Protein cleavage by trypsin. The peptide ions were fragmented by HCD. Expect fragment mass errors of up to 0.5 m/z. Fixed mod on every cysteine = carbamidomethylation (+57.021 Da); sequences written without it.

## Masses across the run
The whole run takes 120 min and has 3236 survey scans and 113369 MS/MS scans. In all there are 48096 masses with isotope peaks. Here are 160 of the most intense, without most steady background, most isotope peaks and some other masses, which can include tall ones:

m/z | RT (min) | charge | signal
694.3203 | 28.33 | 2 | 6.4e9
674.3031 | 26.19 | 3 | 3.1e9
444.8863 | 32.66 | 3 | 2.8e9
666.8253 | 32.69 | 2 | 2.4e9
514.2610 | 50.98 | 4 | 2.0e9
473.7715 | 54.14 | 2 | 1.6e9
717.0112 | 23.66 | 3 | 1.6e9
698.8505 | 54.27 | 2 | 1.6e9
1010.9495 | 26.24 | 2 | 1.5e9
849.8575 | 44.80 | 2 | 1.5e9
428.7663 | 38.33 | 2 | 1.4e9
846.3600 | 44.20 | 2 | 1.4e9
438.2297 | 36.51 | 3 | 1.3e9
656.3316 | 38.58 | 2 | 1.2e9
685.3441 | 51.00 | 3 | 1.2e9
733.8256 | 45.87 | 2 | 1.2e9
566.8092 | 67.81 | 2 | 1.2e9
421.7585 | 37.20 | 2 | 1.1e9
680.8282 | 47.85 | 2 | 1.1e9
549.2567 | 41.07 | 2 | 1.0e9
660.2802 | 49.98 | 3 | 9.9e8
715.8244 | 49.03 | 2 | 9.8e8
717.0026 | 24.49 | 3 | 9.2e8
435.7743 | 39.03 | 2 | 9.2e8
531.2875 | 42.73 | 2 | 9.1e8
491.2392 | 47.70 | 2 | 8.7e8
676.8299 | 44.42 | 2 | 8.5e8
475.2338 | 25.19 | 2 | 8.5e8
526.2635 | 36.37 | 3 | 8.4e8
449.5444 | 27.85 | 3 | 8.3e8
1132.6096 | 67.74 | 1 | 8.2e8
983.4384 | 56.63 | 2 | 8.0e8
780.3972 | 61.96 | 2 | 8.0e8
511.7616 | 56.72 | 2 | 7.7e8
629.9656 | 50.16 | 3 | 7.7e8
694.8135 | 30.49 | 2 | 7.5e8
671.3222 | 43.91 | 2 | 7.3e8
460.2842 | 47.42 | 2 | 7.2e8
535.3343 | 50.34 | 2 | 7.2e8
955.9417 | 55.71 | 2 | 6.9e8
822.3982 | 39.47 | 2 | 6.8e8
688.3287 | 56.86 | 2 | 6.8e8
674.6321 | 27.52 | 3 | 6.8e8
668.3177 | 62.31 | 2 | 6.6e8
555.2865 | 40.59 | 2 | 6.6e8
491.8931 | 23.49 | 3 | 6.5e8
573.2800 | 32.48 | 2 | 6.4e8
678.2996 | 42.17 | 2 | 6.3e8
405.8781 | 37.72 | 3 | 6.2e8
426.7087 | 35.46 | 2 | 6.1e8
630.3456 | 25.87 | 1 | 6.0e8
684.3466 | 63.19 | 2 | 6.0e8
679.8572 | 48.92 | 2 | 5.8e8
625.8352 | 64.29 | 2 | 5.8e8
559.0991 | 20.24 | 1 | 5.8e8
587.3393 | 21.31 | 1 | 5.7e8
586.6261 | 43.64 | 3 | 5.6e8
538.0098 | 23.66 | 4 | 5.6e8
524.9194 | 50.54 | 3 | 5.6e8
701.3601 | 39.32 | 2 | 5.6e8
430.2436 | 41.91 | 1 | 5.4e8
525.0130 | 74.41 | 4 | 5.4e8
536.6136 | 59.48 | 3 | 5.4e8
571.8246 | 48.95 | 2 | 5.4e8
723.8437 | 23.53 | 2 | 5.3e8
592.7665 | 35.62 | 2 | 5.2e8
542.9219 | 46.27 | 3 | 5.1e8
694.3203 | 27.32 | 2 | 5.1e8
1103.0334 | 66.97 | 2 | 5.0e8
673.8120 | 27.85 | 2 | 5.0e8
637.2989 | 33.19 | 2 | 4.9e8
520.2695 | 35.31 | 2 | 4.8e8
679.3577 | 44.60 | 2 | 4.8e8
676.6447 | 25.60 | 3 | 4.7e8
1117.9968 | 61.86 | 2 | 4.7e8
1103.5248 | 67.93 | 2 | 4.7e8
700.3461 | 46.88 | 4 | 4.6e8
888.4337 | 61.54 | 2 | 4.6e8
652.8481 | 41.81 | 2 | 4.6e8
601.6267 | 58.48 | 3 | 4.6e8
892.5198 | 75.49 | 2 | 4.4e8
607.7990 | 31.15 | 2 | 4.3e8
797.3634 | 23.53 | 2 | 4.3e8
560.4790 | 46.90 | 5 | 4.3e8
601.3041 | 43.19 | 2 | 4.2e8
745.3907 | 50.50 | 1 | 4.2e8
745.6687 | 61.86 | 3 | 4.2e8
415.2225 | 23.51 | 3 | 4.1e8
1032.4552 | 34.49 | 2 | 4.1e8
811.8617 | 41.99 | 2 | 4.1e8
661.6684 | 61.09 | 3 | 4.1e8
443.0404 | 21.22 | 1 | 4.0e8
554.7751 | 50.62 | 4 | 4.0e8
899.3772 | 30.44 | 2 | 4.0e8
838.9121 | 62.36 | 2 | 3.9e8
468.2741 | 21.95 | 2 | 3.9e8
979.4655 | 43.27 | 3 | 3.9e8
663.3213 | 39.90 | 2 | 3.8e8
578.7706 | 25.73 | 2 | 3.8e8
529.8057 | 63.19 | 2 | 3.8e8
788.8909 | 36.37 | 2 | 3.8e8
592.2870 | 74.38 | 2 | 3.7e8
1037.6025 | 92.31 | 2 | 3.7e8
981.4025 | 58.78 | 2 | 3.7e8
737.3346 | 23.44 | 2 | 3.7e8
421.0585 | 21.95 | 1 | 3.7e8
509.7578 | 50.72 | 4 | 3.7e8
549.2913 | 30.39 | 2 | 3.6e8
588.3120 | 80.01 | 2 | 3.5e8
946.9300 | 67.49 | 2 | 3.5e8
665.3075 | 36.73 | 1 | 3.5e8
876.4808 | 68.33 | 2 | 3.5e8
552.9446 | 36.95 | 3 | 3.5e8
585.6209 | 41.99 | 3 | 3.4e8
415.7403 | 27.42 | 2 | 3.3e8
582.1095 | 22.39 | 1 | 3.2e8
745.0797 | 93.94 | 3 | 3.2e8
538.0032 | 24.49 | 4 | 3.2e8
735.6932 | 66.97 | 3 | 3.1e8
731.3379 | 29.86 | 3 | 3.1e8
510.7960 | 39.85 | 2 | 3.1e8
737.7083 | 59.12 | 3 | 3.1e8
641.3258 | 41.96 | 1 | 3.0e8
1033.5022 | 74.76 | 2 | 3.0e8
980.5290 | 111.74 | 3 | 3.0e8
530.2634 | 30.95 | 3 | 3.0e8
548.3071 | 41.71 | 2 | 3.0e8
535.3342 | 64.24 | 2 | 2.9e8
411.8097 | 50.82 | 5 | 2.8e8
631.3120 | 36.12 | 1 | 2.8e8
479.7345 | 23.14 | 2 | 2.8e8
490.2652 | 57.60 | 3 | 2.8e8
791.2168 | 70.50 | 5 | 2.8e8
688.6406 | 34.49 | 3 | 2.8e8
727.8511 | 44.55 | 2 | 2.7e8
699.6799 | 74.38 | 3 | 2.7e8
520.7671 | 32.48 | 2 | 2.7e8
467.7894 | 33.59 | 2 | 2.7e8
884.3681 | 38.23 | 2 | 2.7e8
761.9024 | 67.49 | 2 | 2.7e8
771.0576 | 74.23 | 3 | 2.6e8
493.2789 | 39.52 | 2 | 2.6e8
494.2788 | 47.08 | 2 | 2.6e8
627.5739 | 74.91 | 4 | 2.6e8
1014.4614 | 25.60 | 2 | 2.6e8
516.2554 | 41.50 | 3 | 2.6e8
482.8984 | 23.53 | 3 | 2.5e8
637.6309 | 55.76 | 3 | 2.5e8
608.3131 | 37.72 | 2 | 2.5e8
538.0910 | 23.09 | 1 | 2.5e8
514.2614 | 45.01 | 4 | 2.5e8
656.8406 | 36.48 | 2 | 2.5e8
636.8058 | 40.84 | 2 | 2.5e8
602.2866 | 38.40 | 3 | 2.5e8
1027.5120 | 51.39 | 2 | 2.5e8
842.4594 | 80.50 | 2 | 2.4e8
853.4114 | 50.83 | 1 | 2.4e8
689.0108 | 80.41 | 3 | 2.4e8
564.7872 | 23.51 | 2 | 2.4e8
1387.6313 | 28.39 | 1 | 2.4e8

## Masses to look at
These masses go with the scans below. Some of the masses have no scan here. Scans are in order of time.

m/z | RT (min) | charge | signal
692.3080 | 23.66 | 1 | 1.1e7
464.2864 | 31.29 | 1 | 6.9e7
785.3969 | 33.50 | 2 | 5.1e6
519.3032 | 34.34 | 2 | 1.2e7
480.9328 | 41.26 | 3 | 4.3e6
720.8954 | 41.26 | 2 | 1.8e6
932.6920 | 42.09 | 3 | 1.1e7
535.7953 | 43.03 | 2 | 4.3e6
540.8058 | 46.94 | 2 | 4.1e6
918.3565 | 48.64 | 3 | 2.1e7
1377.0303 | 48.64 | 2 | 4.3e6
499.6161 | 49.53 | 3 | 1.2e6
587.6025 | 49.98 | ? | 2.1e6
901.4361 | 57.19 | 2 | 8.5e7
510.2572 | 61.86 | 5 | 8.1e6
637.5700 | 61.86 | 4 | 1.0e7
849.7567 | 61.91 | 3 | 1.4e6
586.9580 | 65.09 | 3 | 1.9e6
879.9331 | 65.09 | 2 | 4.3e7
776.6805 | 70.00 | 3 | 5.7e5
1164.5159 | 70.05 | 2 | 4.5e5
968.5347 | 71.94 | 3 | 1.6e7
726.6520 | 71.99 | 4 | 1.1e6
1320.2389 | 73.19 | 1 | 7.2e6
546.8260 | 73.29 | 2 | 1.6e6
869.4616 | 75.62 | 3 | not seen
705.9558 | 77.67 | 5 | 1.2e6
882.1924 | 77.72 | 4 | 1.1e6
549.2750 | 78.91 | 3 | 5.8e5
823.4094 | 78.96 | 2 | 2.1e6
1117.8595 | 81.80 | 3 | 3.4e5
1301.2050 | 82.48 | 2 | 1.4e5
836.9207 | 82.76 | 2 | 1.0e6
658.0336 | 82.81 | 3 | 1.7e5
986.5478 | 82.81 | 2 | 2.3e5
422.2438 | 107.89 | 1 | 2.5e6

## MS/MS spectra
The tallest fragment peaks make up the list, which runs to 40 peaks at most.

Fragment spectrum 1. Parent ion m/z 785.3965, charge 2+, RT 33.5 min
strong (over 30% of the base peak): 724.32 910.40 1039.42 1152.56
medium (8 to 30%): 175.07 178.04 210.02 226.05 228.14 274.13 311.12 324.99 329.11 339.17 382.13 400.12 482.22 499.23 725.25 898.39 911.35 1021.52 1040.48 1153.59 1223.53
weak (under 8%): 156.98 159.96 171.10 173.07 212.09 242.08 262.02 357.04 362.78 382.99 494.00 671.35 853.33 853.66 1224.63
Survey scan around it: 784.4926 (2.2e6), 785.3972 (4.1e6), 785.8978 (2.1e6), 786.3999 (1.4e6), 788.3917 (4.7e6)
Ranking:
1) ATSSALEGEPQPQVR (near certain)
Ion assignments:
y1-H2O 156.98
b2 173.07
y1 175.07
b3-H2O 242.08
y2 274.13
b4-H2O 329.11
b5-H2O 400.12
y4-NH3 482.22
y4 499.23
y6 724.32
y6 isotope 725.25
y7 853.33
y8 910.40
y8 isotope 911.35
y9-H2O 1021.52
y9 1039.42
y9 isotope 1040.48
y10 1152.56
y10 isotope 1153.59
y11 1223.53
y11 isotope 1224.63

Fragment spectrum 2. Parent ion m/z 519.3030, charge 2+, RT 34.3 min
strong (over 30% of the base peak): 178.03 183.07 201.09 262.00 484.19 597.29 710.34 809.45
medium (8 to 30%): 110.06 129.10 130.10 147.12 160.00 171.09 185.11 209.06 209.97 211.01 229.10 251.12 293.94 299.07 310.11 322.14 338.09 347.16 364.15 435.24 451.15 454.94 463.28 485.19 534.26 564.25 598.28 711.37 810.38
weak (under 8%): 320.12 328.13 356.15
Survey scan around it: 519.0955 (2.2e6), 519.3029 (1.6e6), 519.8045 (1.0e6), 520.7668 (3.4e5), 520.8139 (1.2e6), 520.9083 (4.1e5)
Ranking:
1) EVVLLHAEK (near certain)
Ion assignments:
immonium H 110.06
y1-H2O 129.10
y1 147.12
a2 201.09
b2 229.10
y5++ 299.07
b3-H2O 310.11
b3 328.13
y3 347.16
y6++ 356.15
y8++ 454.94
y4 484.19
y4 isotope 485.19
y5 597.29
y5 isotope 598.28
y6 710.34
y6 isotope 711.37
y7 809.45
y7 isotope 810.38

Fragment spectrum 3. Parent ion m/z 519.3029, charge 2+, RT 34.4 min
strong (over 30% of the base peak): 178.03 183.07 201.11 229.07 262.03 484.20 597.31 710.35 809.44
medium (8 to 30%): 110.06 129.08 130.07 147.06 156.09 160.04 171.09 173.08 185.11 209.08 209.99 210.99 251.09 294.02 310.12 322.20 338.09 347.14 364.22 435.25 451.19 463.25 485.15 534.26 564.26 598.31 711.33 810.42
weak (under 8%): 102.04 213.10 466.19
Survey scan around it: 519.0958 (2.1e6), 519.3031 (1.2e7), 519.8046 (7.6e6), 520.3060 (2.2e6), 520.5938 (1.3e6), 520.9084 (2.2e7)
Same precursor as scan 2 and at about the same time. Recurring here: that scan's b2, y1, y3, y4, y5, y6 and y7.
Ranking:
1) EVVLLHAEK (near certain)
Ion assignments:
a1 102.04
immonium H 110.06
y1-H2O 129.08
y1 147.06
a2 201.11
b2 229.07
b3-H2O 310.12
y3 347.14
y4-H2O 466.19
y4 484.20
y4 isotope 485.15
y5 597.31
y5 isotope 598.31
y6 710.35
y6 isotope 711.33
y7 809.44
y7 isotope 810.42

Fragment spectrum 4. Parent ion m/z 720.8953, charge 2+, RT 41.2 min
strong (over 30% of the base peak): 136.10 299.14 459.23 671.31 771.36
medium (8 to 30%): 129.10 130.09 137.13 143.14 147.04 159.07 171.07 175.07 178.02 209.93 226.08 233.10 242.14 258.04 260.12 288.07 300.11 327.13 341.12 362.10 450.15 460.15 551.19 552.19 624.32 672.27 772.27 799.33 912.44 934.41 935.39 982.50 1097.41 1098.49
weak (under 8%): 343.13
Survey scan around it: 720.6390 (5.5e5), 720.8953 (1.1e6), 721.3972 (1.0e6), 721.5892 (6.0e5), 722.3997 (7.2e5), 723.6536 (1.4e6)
Ranking:
1) AVATWLKPDPSQK (near certain)
Ion assignments:
y1-H2O 129.10
a2 143.14
y1 147.04
immonium W 159.07
b2 171.07
b3 242.14
y2-NH3 258.04
y6-H2O++ 327.13
b4 343.13
y3 362.10
y4 459.23
y4 isotope 460.15
b6-H2O 624.32
y6 671.31
y6 isotope 672.27
y7 799.33
y8 912.44
b9 982.50

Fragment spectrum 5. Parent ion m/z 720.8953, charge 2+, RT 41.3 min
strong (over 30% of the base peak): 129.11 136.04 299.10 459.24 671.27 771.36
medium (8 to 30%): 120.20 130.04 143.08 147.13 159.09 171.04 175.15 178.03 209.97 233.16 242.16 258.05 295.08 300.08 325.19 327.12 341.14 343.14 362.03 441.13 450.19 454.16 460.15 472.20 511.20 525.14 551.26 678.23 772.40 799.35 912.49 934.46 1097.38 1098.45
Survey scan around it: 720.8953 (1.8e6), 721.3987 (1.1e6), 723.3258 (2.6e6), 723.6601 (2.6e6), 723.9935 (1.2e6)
Same precursor as scan 4 and at about the same time. Recurring here: that scan's b3, b4, y1, y3, y4, y6, y7 and y8.
Ranking:
1) AVATWLKPDPSQK (near certain)
Ion assignments:
y1-H2O 129.11
a2 143.08
y1 147.13
immonium W 159.09
b2 171.04
b3 242.16
y2-NH3 258.05
b4-H2O 325.19
y6-H2O++ 327.12
b4 343.14
y3 362.03
y4-H2O 441.13
y4 459.24
y4 isotope 460.15
b5-H2O 511.20
y6 671.27
y7 799.35
y8 912.49
y9 1098.45

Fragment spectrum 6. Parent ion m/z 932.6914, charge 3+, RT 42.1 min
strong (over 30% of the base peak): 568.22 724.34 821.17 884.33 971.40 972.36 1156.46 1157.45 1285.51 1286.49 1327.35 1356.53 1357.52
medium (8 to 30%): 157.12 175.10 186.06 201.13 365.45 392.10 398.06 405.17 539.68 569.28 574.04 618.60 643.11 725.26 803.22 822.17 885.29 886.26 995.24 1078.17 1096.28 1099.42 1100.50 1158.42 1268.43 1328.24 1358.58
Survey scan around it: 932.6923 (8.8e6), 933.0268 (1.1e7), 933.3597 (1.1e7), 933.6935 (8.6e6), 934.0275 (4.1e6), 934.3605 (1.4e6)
Ranking:
1) [Carbamyl]-EPGCGCCMTCALAEGQSCGVYTER (long shot)
Ion assignments:
y1-H2O 157.12
y1 175.10
y3 405.17
y4 568.22
y4 isotope 569.28
y6 724.34
y6 isotope 725.26
b14++ 821.17
y7 884.33
y7 isotope 885.29
y8 971.40
y8 isotope 972.36
b8 995.24
b9 1096.28
y9 1099.42
y9 isotope 1100.50
y10 1156.46
y10 isotope 1157.45
y11-NH3 1268.43
y11 1285.51
y11 isotope 1286.49
b11 1327.35
b11 isotope 1328.24
y12 1356.53
y12 isotope 1357.52

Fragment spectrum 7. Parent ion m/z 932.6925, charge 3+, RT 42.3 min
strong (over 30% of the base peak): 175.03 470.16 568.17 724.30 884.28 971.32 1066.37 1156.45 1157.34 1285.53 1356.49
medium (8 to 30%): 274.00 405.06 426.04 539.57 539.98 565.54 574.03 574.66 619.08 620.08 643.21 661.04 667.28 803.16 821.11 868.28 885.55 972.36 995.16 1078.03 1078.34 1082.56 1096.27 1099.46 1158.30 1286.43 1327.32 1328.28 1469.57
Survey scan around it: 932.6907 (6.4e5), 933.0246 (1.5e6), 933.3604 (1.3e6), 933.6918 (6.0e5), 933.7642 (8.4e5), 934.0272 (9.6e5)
Ranking: no peptide assigned

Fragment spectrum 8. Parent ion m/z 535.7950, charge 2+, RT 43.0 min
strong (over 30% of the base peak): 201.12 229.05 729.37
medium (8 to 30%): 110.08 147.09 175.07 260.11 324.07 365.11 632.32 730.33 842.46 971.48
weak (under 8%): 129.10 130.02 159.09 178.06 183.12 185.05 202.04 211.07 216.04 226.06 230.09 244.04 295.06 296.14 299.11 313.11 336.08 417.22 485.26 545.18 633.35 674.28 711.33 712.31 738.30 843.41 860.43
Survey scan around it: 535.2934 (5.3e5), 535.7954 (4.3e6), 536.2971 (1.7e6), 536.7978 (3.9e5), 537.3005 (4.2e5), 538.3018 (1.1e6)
Ranking:
1) VELPSQLER (near certain)
Ion assignments:
y1 175.07
a2 201.12
b2-H2O 211.07
b2 229.05
b3-H2O 324.07
y6++ 365.11
y3 417.22
y4 545.18
y5 632.32
y5 isotope 633.35
y6-H2O 711.33
y6-NH3 712.31
y6 729.37
y6 isotope 730.33
y7 842.46
y7 isotope 843.41
y8 971.48

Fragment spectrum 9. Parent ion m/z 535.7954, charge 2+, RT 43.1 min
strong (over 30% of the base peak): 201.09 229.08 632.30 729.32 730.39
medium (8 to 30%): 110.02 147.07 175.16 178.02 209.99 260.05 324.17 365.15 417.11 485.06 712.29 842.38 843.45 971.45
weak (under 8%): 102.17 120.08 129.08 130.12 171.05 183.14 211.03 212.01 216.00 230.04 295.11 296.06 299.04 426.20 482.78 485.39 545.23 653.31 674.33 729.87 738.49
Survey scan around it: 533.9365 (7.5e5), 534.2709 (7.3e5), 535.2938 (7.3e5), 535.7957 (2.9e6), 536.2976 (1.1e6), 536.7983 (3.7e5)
The same precursor as scan 8 and at about the same time. Shared peaks include scan 8's y1, y3, y4, y5, y6, y6++, y7 and y8.
Ranking:
1) VELPSQLER (near certain)
Ion assignments:
y1 175.16
a2 201.09
b2 229.08
b3-H2O 324.17
y6++ 365.15
y3 417.11
y4 545.23
y5 632.30
y6-NH3 712.29
y6 729.32
y7 842.38
y7 isotope 843.45
y8 971.45

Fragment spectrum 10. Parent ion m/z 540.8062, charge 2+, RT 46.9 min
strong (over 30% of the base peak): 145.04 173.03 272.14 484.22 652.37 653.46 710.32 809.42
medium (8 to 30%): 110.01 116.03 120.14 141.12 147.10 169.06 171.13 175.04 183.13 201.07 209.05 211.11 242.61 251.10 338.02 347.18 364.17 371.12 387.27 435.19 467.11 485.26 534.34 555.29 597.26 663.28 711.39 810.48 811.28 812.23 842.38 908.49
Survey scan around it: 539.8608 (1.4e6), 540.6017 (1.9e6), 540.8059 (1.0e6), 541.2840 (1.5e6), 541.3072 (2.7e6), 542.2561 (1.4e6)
Against scan 2, this peptide measures about 43.01 Da heavier. Shared peaks include that scan's y1, y3, y4, y6 and y7. Shifted by that mass: that scan's b2 to 272.14, b3 to 371.12.
Ranking:
1) [Carbamyl]-EVVLLHAEK (very likely)
Ion assignments:
immonium H 110.01
a1 145.04
y1 147.10
b1 173.03
y4++ 242.61
b2 272.14
y3 347.18
b3 371.12
y4 484.22
y4 isotope 485.26
y5 or b5 597.26
y6 710.32
y6 isotope 711.39
y7 809.42
y7 isotope 810.48
y8 908.49

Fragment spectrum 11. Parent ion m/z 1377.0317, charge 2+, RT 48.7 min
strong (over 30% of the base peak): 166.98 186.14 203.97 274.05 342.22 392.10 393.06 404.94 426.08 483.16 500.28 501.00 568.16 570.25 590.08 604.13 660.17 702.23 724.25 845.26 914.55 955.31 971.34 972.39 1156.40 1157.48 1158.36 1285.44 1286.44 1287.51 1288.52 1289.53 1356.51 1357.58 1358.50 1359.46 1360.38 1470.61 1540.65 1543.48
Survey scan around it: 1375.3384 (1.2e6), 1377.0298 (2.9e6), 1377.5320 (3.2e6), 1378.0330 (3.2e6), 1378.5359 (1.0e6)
Ranking:
1) EPGCGCCMTCALAEGQSCGVYTER (very likely)
Ion assignments:
b4-H2O 426.08
b5-H2O 483.16
b5 501.00
y4 568.16
y6 724.25
y8 971.34
y10 1156.40
y11 1285.44
y11 isotope 1286.44
y12 1356.51
y14 1540.65

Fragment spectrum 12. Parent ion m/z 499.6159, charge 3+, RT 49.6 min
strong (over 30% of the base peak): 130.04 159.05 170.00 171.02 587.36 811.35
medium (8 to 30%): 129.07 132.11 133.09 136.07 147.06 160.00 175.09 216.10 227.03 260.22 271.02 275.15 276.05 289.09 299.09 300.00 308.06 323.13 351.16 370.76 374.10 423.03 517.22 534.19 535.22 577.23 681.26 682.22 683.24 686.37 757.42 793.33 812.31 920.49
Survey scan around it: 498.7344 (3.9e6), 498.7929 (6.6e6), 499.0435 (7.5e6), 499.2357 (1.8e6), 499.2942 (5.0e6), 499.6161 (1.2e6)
Ranking:
1) GRHPEYAVSVLLR (near certain)
Ion assignments:
immonium Y 136.07
y1 175.09
b5++ 289.09
a3 323.13
b3 351.16
b5 577.23
y5 587.36
y6 686.37
y7 757.42
b7-H2O 793.33
b7 811.35
b7 isotope 812.31
y8 920.49

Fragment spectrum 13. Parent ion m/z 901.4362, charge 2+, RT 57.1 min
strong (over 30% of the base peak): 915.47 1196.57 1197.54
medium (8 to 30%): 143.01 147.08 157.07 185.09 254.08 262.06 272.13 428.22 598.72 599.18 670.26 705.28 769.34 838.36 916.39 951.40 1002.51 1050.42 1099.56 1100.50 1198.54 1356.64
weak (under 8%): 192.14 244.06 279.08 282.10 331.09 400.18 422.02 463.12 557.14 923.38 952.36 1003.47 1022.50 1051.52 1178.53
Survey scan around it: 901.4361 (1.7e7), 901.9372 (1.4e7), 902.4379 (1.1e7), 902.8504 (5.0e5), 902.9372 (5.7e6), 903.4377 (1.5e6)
Ranking: none found

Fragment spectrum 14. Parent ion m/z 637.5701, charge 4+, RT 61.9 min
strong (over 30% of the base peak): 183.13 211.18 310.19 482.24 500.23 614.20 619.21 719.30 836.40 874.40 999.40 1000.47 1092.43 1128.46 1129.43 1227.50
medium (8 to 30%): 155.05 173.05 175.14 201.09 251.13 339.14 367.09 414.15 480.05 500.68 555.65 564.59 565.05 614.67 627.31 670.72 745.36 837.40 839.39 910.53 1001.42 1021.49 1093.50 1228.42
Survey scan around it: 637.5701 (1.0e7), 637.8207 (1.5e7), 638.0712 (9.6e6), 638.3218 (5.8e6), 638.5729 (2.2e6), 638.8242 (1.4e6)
Ranking:
1) EAAIQLHEFAPLVEYGCHGHLR (very likely)
Ion assignments:
a2 173.05
y1 175.14
b2-H2O 183.13
b2 201.09
y5++ 310.19
b4-H2O 367.09
y12+++ 480.05
y4 482.24
y8++ 500.23
b10++ 555.65
y9++ 565.05
y10++ 614.20
y5 619.21
y11++ 670.72
y12++ 719.30
b7-H2O 745.36
y7 836.40
y7 isotope 837.40
b8-H2O 874.40
y8 999.40
y8 isotope 1000.47
b9-H2O 1021.49
b10-H2O 1092.43
y9 1128.46
y9 isotope 1129.43
y10 1227.50
y10 isotope 1228.42

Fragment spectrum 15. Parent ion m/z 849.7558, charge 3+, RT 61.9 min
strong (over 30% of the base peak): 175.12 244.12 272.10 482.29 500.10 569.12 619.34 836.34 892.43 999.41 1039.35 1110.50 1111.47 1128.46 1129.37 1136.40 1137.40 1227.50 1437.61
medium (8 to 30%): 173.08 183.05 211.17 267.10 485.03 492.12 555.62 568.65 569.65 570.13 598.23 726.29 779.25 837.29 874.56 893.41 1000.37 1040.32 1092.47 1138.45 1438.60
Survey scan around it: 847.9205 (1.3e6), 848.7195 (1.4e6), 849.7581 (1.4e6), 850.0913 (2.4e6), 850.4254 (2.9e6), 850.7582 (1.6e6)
Same neutral mass as scan 14, at another charge and at about the same time. Recurring here: scan 14's y1, y4, y5, y7, y8, y8++, y9 and y10.
Ranking:
1) EAAIQLHEFAPLVEYGCHGHLR (near certain)
Ion assignments:
a2 173.08
y1 175.12
b2-H2O 183.05
a3 244.12
b3 272.10
y4 482.29
y8++ 500.10
a6 598.23
y5 619.34
y6 779.25
y7 836.34
y7 isotope 837.29
b8 892.43
y8 999.41
y8 isotope 1000.37
b9 1039.35
b9 isotope 1040.32
b10-H2O 1092.47
b10 1110.50
b10 isotope 1111.47
y9 1128.46
y9 isotope 1129.37
y10 1227.50
y12 1437.61
y12 isotope 1438.60

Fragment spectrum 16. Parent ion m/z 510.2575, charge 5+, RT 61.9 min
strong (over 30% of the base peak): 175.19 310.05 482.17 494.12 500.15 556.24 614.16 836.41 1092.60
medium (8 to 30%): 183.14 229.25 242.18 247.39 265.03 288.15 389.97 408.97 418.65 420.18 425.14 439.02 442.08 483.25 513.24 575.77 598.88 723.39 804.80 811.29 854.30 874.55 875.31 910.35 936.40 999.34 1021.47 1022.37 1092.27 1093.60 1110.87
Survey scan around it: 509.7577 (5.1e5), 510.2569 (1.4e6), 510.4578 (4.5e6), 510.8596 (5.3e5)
The same neutral mass as scan 14, in a different charge state and at about the same time. Recurring here: that scan's y1, y4, y5++, y7, y8, y8++ and y10++.
Ranking:
1) EAAIQLHEFAPLVEYGCHGHLR (near certain)
Ion assignments:
y1 175.19
b2-H2O 183.14
y2 288.15
y5++ 310.05
y7++ 418.65
y3 425.14
y4 482.17
y4 isotope 483.25
y8++ 500.15
b5 513.24
b10++ 556.24
y10++ 614.16
y7 836.41
b8-NH3 875.31
y8 999.34
b9-H2O 1021.47
b10-H2O 1092.60
b10-H2O isotope 1093.60

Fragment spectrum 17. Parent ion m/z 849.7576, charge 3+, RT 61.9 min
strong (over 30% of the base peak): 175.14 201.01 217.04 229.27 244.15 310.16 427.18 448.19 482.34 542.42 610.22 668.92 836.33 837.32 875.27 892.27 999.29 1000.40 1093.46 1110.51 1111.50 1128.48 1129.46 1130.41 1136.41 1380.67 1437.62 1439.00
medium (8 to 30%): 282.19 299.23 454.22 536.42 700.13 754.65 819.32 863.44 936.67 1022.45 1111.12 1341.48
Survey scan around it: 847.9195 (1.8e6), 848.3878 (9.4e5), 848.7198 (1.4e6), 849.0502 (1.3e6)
Same neutral mass as scan 16, in a different charge state and at about the same time. The peaks in common include scan 16's y1, y4, y5++, y7 and y8.
Ranking:
1) EAAIQLHEFAPLVEYGCHGHLR (near certain)
Ion assignments:
y1 175.14
b2 201.01
a3 244.15
y5++ 310.16
y4 482.34
y7-NH3 or y14-H2O++ 819.32
y7 836.33
y8 999.29
y8 isotope 1000.40
b9-NH3 1022.45
b10-NH3 1093.46
b10 1110.51
y9 1128.48
y9 isotope 1129.46
y12 1437.62

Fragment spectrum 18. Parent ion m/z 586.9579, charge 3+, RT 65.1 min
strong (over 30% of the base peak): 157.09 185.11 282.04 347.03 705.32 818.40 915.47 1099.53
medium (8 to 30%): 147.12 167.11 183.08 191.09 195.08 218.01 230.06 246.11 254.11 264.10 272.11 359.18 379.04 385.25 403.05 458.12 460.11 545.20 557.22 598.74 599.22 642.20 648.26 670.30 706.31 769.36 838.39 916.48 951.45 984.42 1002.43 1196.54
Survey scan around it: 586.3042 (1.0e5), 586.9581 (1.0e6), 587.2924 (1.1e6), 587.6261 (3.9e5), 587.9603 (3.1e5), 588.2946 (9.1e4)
Ranking:
1) ALSMCPPSPLGCELVK (near certain)
Ion assignments:
y1 147.12
a2 157.09
b2-H2O 167.11
b2 185.11
y2 246.11
b3-H2O 254.11
b3 272.11
b5++ 282.04
y3 359.18
b4 403.05
y8++ 458.12
b5-H2O 545.20
y11++ 598.74
b6-H2O 642.20
y5 648.26
y12-NH3++ or y12-H2O++ 670.30
y6 705.32
y6 isotope 706.31
y7 818.40
y8 915.47
y8 isotope 916.48
y9 1002.43
y10 1099.53
y11 1196.54

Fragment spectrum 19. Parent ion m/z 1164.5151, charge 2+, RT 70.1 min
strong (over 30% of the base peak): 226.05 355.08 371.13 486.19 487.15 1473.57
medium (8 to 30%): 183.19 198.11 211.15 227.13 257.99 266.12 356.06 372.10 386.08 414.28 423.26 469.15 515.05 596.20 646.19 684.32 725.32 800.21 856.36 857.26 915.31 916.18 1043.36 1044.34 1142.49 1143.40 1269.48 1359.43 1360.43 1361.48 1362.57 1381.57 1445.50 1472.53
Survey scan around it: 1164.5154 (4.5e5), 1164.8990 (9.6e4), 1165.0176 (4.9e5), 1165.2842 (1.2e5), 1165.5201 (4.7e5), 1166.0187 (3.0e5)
Ranking:
1) HQCTCIDGAVGCIPLCPQEL (very likely)
Ion assignments:
b2 266.12
y3-H2O 371.13
y4-NH3 469.15
y4 486.19
y4 isotope 487.15
y5 646.19
b6 800.21
y7 856.36
b7 915.31
b9 1043.36
b10 1142.49
b12 1359.43
b13 1472.53

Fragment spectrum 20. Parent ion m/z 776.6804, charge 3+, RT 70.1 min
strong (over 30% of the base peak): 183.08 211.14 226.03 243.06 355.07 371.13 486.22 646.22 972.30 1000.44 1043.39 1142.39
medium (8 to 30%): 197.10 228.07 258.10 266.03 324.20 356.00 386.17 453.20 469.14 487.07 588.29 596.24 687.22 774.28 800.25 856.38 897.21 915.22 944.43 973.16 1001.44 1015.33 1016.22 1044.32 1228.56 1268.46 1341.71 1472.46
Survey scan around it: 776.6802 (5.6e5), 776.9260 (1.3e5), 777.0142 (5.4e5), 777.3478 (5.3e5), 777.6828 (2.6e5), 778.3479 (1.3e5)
The same neutral mass as scan 19, at another charge and at about the same time. Shared peaks include that scan's b6, b7, b9, b10, b13, y4, y5 and y7.
Ranking:
1) HQCTCIDGAVGCIPLCPQEL (near certain)
Ion assignments:
y2-H2O 243.06
b2 266.03
y4-NH3 469.14
y4 486.22
y4 isotope 487.07
y5 646.22
b5 687.22
b6 800.25
y7 856.38
b7-H2O 897.21
b7 915.22
b8 972.30
b8 isotope 973.16
a9 1015.33
b9 1043.39
b9 isotope 1044.32
b10 1142.39
b13 1472.46

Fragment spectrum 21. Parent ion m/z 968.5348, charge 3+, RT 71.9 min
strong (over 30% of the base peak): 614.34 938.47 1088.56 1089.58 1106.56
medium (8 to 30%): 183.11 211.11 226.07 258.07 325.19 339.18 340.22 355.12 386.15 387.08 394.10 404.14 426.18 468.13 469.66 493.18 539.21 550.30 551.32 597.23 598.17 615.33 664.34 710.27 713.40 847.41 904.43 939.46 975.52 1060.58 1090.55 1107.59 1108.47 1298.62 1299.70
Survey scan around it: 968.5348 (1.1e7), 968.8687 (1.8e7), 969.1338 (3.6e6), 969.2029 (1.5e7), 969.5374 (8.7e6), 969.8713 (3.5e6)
Ranking:
1) KGGPPLPQEAIPLQEELPAPQVPIEQK (very likely)
Ion assignments:
b3-NH3 226.07
y2-NH3 258.07
y3-H2O 386.15
y3 404.14
y8++ 469.66
b6 550.30
b6 isotope 551.32
y5-NH3 597.23
y5-NH3 isotope 598.17
y5 614.34
y5 isotope 615.33
y6 713.40
b9 904.43
y8 938.47
y8 isotope 939.46
b10 975.52
a11 1060.58
b11 1088.56
b11 isotope 1089.58
y10 1106.56
y10 isotope 1107.59
b13 1298.62
b13 isotope 1299.70

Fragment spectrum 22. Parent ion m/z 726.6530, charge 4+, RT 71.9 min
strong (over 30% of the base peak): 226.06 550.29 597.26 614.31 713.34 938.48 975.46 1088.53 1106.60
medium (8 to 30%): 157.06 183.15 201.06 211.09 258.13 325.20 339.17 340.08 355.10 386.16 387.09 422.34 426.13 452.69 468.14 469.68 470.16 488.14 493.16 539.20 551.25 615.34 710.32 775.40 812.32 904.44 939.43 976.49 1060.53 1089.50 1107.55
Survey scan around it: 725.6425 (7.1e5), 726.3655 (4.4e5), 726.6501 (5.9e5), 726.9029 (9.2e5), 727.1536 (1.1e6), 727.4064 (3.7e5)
Same neutral mass as scan 21, at another charge and at about the same time. Recurring here: that scan's b9, b10, b11, y5, y6, y8, y8++ and y10.
Ranking:
1) KGGPPLPQEAIPLQEELPAPQVPIEQK (very likely)
Ion assignments:
b3-NH3 226.06
y2-NH3 258.13
y3-H2O 386.16
b9++ 452.69
y8++ 469.68
b10++ 488.14
b6 550.29
b6 isotope 551.25
y5-NH3 597.26
y5 614.31
y5 isotope 615.34
y6 713.34
b8 775.40
b9 904.44
y8 938.48
y8 isotope 939.43
b10 975.46
b10 isotope 976.49
a11 1060.53
b11 1088.53
y10 1106.60
y10 isotope 1107.55

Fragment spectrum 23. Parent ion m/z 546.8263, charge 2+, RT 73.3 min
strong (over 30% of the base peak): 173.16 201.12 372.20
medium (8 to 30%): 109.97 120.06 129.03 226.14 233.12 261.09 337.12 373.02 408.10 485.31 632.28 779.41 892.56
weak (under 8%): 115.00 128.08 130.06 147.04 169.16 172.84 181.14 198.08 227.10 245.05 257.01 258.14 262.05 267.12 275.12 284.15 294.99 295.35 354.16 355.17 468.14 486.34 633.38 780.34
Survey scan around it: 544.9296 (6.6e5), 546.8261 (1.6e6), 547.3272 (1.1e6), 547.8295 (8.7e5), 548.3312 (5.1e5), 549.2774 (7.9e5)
Ranking:
1) SIIFFLPQK (near certain)
Ion assignments:
immonium F 120.06
y1-H2O 129.03
y1 147.04
a2 173.16
b2 201.12
y2-NH3 258.14
y2 275.12
y3-H2O 354.16
y3-NH3 355.17
y3 372.20
y3 isotope 373.02
y4 485.31
y4 isotope 486.34
y5 632.28
y5 isotope 633.38
y6 779.41
y6 isotope 780.34
y7 892.56

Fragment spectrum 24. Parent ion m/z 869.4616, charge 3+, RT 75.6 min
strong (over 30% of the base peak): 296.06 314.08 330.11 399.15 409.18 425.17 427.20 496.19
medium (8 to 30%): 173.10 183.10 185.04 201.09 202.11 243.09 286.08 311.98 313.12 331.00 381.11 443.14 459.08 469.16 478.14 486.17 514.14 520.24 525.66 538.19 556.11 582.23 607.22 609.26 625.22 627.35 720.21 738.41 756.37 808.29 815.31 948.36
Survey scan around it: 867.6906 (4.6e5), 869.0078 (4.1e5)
Ranking:
1) VIVDGQNAHGEGYVNVTVKPEPRK (very likely)
Ion assignments:
a2 185.04
y5++ 314.08
b4-H2O 409.18
b4 427.20
b10++ or y13+++ 496.19
y5-NH3 609.26
b14++ 720.21
y14++ 808.29

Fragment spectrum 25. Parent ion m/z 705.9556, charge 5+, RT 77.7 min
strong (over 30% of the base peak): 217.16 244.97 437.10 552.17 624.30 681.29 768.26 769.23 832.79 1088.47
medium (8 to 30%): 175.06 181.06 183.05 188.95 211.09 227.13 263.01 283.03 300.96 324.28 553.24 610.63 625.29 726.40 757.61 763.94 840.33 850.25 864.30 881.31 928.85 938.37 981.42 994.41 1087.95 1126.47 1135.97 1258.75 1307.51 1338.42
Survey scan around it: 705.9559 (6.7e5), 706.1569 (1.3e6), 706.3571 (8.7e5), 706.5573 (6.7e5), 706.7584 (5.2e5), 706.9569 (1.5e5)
Ranking:
1) DGKPLLPEAEEKPKPLSESELIDELSEDFDR (very likely)
Ion assignments:
y1 175.06
b3-H2O 283.03
b3 300.96
y3 437.10
y4 552.17
b6 624.30
y5 681.29
y6 768.26
y6 isotope 769.23
y7-NH3 864.30
y7 881.31
b20++ 1088.47
b23++ 1258.75
b12 1307.51
y23++ 1338.42

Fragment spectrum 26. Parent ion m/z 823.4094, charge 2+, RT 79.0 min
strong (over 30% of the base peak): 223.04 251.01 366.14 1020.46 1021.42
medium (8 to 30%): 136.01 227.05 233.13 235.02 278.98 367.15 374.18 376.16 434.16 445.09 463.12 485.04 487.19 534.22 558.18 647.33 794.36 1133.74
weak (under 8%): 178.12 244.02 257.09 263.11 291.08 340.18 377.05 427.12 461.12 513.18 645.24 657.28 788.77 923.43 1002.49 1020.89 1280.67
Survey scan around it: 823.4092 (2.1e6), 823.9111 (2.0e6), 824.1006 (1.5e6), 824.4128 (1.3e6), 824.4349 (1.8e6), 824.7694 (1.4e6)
Ranking:
1) SYDFLPEFLASTQK (near certain)
Ion assignments:
immonium Y 136.01
a2 223.04
b2-H2O 233.13
b2 251.01
y2-H2O 257.09
b3 366.14
b3 isotope 367.15
y3 376.16
y4-H2O 445.09
y4 463.12
a4 485.04
b4 513.18
y5 534.22
y10-H2O++ 558.18
y6 647.33
y7 794.36
y8 923.43
y9-H2O 1002.49
y9 1020.46
y10 1133.74
y11 1280.67

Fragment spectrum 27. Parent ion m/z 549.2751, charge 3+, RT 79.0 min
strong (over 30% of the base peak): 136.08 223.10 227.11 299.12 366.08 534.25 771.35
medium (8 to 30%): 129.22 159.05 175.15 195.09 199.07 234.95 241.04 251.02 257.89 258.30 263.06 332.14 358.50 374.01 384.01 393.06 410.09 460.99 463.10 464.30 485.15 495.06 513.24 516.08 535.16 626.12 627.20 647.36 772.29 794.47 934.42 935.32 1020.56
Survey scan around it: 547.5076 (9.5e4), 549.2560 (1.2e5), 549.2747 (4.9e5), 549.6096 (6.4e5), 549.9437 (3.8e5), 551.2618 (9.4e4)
Same neutral mass as scan 26, in a different charge state and at about the same time. The peaks in common include scan 26's b2, b3, b4, y4, y5, y6, y7 and y9.
Ranking:
1) SYDFLPEFLASTQK (near certain)
Ion assignments:
immonium Y 136.08
a2 223.10
b2 251.02
b3 366.08
y4 463.10
a4 485.15
b4-H2O 495.06
b4 513.24
y5 534.25
y5 isotope 535.16
b5 626.12
y6 647.36
y13-H2O++ or y13-NH3++ 771.35
y7 794.47
y9 1020.56

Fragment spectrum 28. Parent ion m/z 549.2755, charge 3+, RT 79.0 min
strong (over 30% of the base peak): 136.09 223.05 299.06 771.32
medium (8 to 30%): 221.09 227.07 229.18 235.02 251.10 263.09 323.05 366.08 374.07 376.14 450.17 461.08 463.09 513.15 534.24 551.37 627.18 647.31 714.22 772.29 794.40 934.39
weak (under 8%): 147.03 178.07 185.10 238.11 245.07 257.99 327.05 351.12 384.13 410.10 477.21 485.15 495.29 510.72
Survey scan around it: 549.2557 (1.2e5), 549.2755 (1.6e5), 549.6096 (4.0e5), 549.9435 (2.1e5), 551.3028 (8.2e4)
The same neutral mass as scan 26, at another charge and at about the same time. Shared peaks include that scan's b2, b3, b4, y3, y4, y5, y6 and y7.
Ranking:
1) SYDFLPEFLASTQK (near certain)
Ion assignments:
immonium Y 136.09
y1 147.03
a2 223.05
b2 251.10
b3 366.08
y3 376.14
y4 463.09
a4 485.15
y9++ 510.72
b4 513.15
y5 534.24
y6 647.31
y13-H2O++ or y13-NH3++ 771.32
y7 794.40

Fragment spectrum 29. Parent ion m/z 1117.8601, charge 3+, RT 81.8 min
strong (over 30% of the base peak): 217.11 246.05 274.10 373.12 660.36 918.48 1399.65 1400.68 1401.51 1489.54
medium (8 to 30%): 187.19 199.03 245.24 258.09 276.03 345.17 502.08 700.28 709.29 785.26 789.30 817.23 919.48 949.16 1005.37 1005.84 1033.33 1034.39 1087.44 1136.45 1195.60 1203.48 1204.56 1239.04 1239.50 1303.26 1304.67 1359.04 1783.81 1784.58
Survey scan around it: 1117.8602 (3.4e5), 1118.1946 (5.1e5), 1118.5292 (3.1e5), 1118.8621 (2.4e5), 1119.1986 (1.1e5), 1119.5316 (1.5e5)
Ranking:
1) SWTPFQESSEYIISCHPVGIDEEPLQFR (near certain)
Ion assignments:
a2 246.05
b2 274.10
y5 660.36
y12++ 700.28
y6 789.30
y7 918.48
y7 isotope 919.48
y16++ 949.16
y17++ 1005.84
y8 or b9-NH3 1033.33
y18++ 1087.44
y10 1203.48
y21++ 1239.04
y22++ 1303.26
y12 1399.65
y12 isotope 1400.68
y25++ 1489.54
y15 1783.81

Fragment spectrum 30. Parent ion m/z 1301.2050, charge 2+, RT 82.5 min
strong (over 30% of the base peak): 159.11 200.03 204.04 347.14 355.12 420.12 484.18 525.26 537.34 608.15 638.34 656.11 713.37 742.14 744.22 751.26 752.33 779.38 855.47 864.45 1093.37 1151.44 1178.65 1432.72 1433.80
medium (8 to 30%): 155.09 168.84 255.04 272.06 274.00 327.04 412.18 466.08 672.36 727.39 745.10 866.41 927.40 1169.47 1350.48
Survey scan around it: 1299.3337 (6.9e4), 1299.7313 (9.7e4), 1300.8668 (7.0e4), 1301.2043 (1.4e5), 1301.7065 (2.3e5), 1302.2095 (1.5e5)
Ranking:
1) PGVTEATITGLEPGTEYTIQVIALK (very likely)
Ion assignments:
b2 155.09
a4 327.04
b4 355.12
b5-H2O 466.08
b5 484.18
y5-H2O 525.26
b6-H2O 537.34
b7-H2O 638.34
b7 656.11
b8-H2O 751.26
b8-H2O isotope 752.33
y16++ 866.41
b10 927.40
b12-H2O 1151.44
b12 1169.47
y13 1432.72
y13 isotope 1433.80

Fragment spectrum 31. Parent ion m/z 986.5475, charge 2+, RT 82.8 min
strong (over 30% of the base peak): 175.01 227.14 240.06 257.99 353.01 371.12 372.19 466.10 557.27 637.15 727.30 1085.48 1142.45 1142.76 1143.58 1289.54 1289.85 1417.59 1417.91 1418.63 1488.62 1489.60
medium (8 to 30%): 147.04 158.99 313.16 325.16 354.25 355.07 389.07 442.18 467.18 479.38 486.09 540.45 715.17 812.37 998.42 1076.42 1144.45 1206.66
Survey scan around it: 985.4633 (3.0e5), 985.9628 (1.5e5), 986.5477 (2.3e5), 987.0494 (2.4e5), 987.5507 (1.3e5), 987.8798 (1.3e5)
Ranking:
1) EQLLAQFGSGTLGLPALTR (near certain)
Ion assignments:
y1 175.01
b2-H2O 240.06
b2 257.99
b3-H2O 353.01
b3 371.12
y3 389.07
y4-H2O 442.18
b4-H2O 466.10
y5 557.27
y7 727.30
b7-H2O 812.37
y10 998.42
y11 1085.48
y12 1142.45
y13 1289.54
y14 1417.59
y15 1488.62
y15 isotope 1489.60

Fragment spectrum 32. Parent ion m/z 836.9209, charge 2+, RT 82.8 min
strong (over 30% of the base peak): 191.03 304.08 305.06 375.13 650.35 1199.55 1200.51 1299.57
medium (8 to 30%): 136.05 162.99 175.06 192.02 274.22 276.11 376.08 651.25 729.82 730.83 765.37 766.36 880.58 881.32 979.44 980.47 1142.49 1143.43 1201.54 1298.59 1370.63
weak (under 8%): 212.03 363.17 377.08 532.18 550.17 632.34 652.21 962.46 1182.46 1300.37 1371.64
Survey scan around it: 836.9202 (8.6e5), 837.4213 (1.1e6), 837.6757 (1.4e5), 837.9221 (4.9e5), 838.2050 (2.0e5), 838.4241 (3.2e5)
Ranking:
1) FINVGYVDDTQFVR (near certain)
Ion assignments:
immonium Y 136.05
y1 175.06
y2 274.22
b3 375.13
b3 isotope 376.08
y4-NH3 532.18
y5-H2O 632.34
y5 650.35
y6 765.37
y7 880.58
y8-NH3 962.46
y8 979.44
y9 1142.49
y10-NH3 1182.46
y10 1199.55
y11 1298.59

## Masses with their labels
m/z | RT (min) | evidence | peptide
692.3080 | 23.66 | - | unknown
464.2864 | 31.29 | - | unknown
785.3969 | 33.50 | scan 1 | ATSSALEGEPQPQVR
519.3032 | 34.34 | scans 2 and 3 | EVVLLHAEK
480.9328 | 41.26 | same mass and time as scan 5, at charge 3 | AVATWLKPDPSQK
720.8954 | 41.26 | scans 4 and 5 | AVATWLKPDPSQK
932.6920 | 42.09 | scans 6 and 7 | [Carbamyl]-EPGCGCCMTCALAEGQSCGVYTER (only a guess)
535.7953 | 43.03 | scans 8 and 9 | VELPSQLER
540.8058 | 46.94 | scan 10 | [Carbamyl]-EVVLLHAEK
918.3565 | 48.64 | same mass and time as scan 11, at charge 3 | EPGCGCCMTCALAEGQSCGVYTER
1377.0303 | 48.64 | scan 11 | EPGCGCCMTCALAEGQSCGVYTER
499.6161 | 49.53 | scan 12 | GRHPEYAVSVLLR
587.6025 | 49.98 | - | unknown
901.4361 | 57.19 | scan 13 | unknown
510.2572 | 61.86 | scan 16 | EAAIQLHEFAPLVEYGCHGHLR
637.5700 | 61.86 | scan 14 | EAAIQLHEFAPLVEYGCHGHLR
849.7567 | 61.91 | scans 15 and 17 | EAAIQLHEFAPLVEYGCHGHLR
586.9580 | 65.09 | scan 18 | ALSMCPPSPLGCELVK
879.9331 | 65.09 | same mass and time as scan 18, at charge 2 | ALSMCPPSPLGCELVK
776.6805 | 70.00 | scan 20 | HQCTCIDGAVGCIPLCPQEL
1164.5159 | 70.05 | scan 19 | HQCTCIDGAVGCIPLCPQEL
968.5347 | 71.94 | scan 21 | KGGPPLPQEAIPLQEELPAPQVPIEQK
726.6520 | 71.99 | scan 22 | KGGPPLPQEAIPLQEELPAPQVPIEQK
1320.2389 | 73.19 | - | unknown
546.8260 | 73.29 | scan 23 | SIIFFLPQK
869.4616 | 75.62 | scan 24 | VIVDGQNAHGEGYVNVTVKPEPRK
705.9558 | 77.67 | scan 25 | DGKPLLPEAEEKPKPLSESELIDELSEDFDR
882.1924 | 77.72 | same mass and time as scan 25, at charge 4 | DGKPLLPEAEEKPKPLSESELIDELSEDFDR
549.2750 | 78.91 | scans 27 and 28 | SYDFLPEFLASTQK
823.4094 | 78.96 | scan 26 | SYDFLPEFLASTQK
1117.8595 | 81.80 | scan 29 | SWTPFQESSEYIISCHPVGIDEEPLQFR
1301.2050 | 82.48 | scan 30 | PGVTEATITGLEPGTEYTIQVIALK
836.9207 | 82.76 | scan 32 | FINVGYVDDTQFVR
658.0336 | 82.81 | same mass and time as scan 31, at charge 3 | EQLLAQFGSGTLGLPALTR
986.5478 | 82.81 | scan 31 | EQLLAQFGSGTLGLPALTR
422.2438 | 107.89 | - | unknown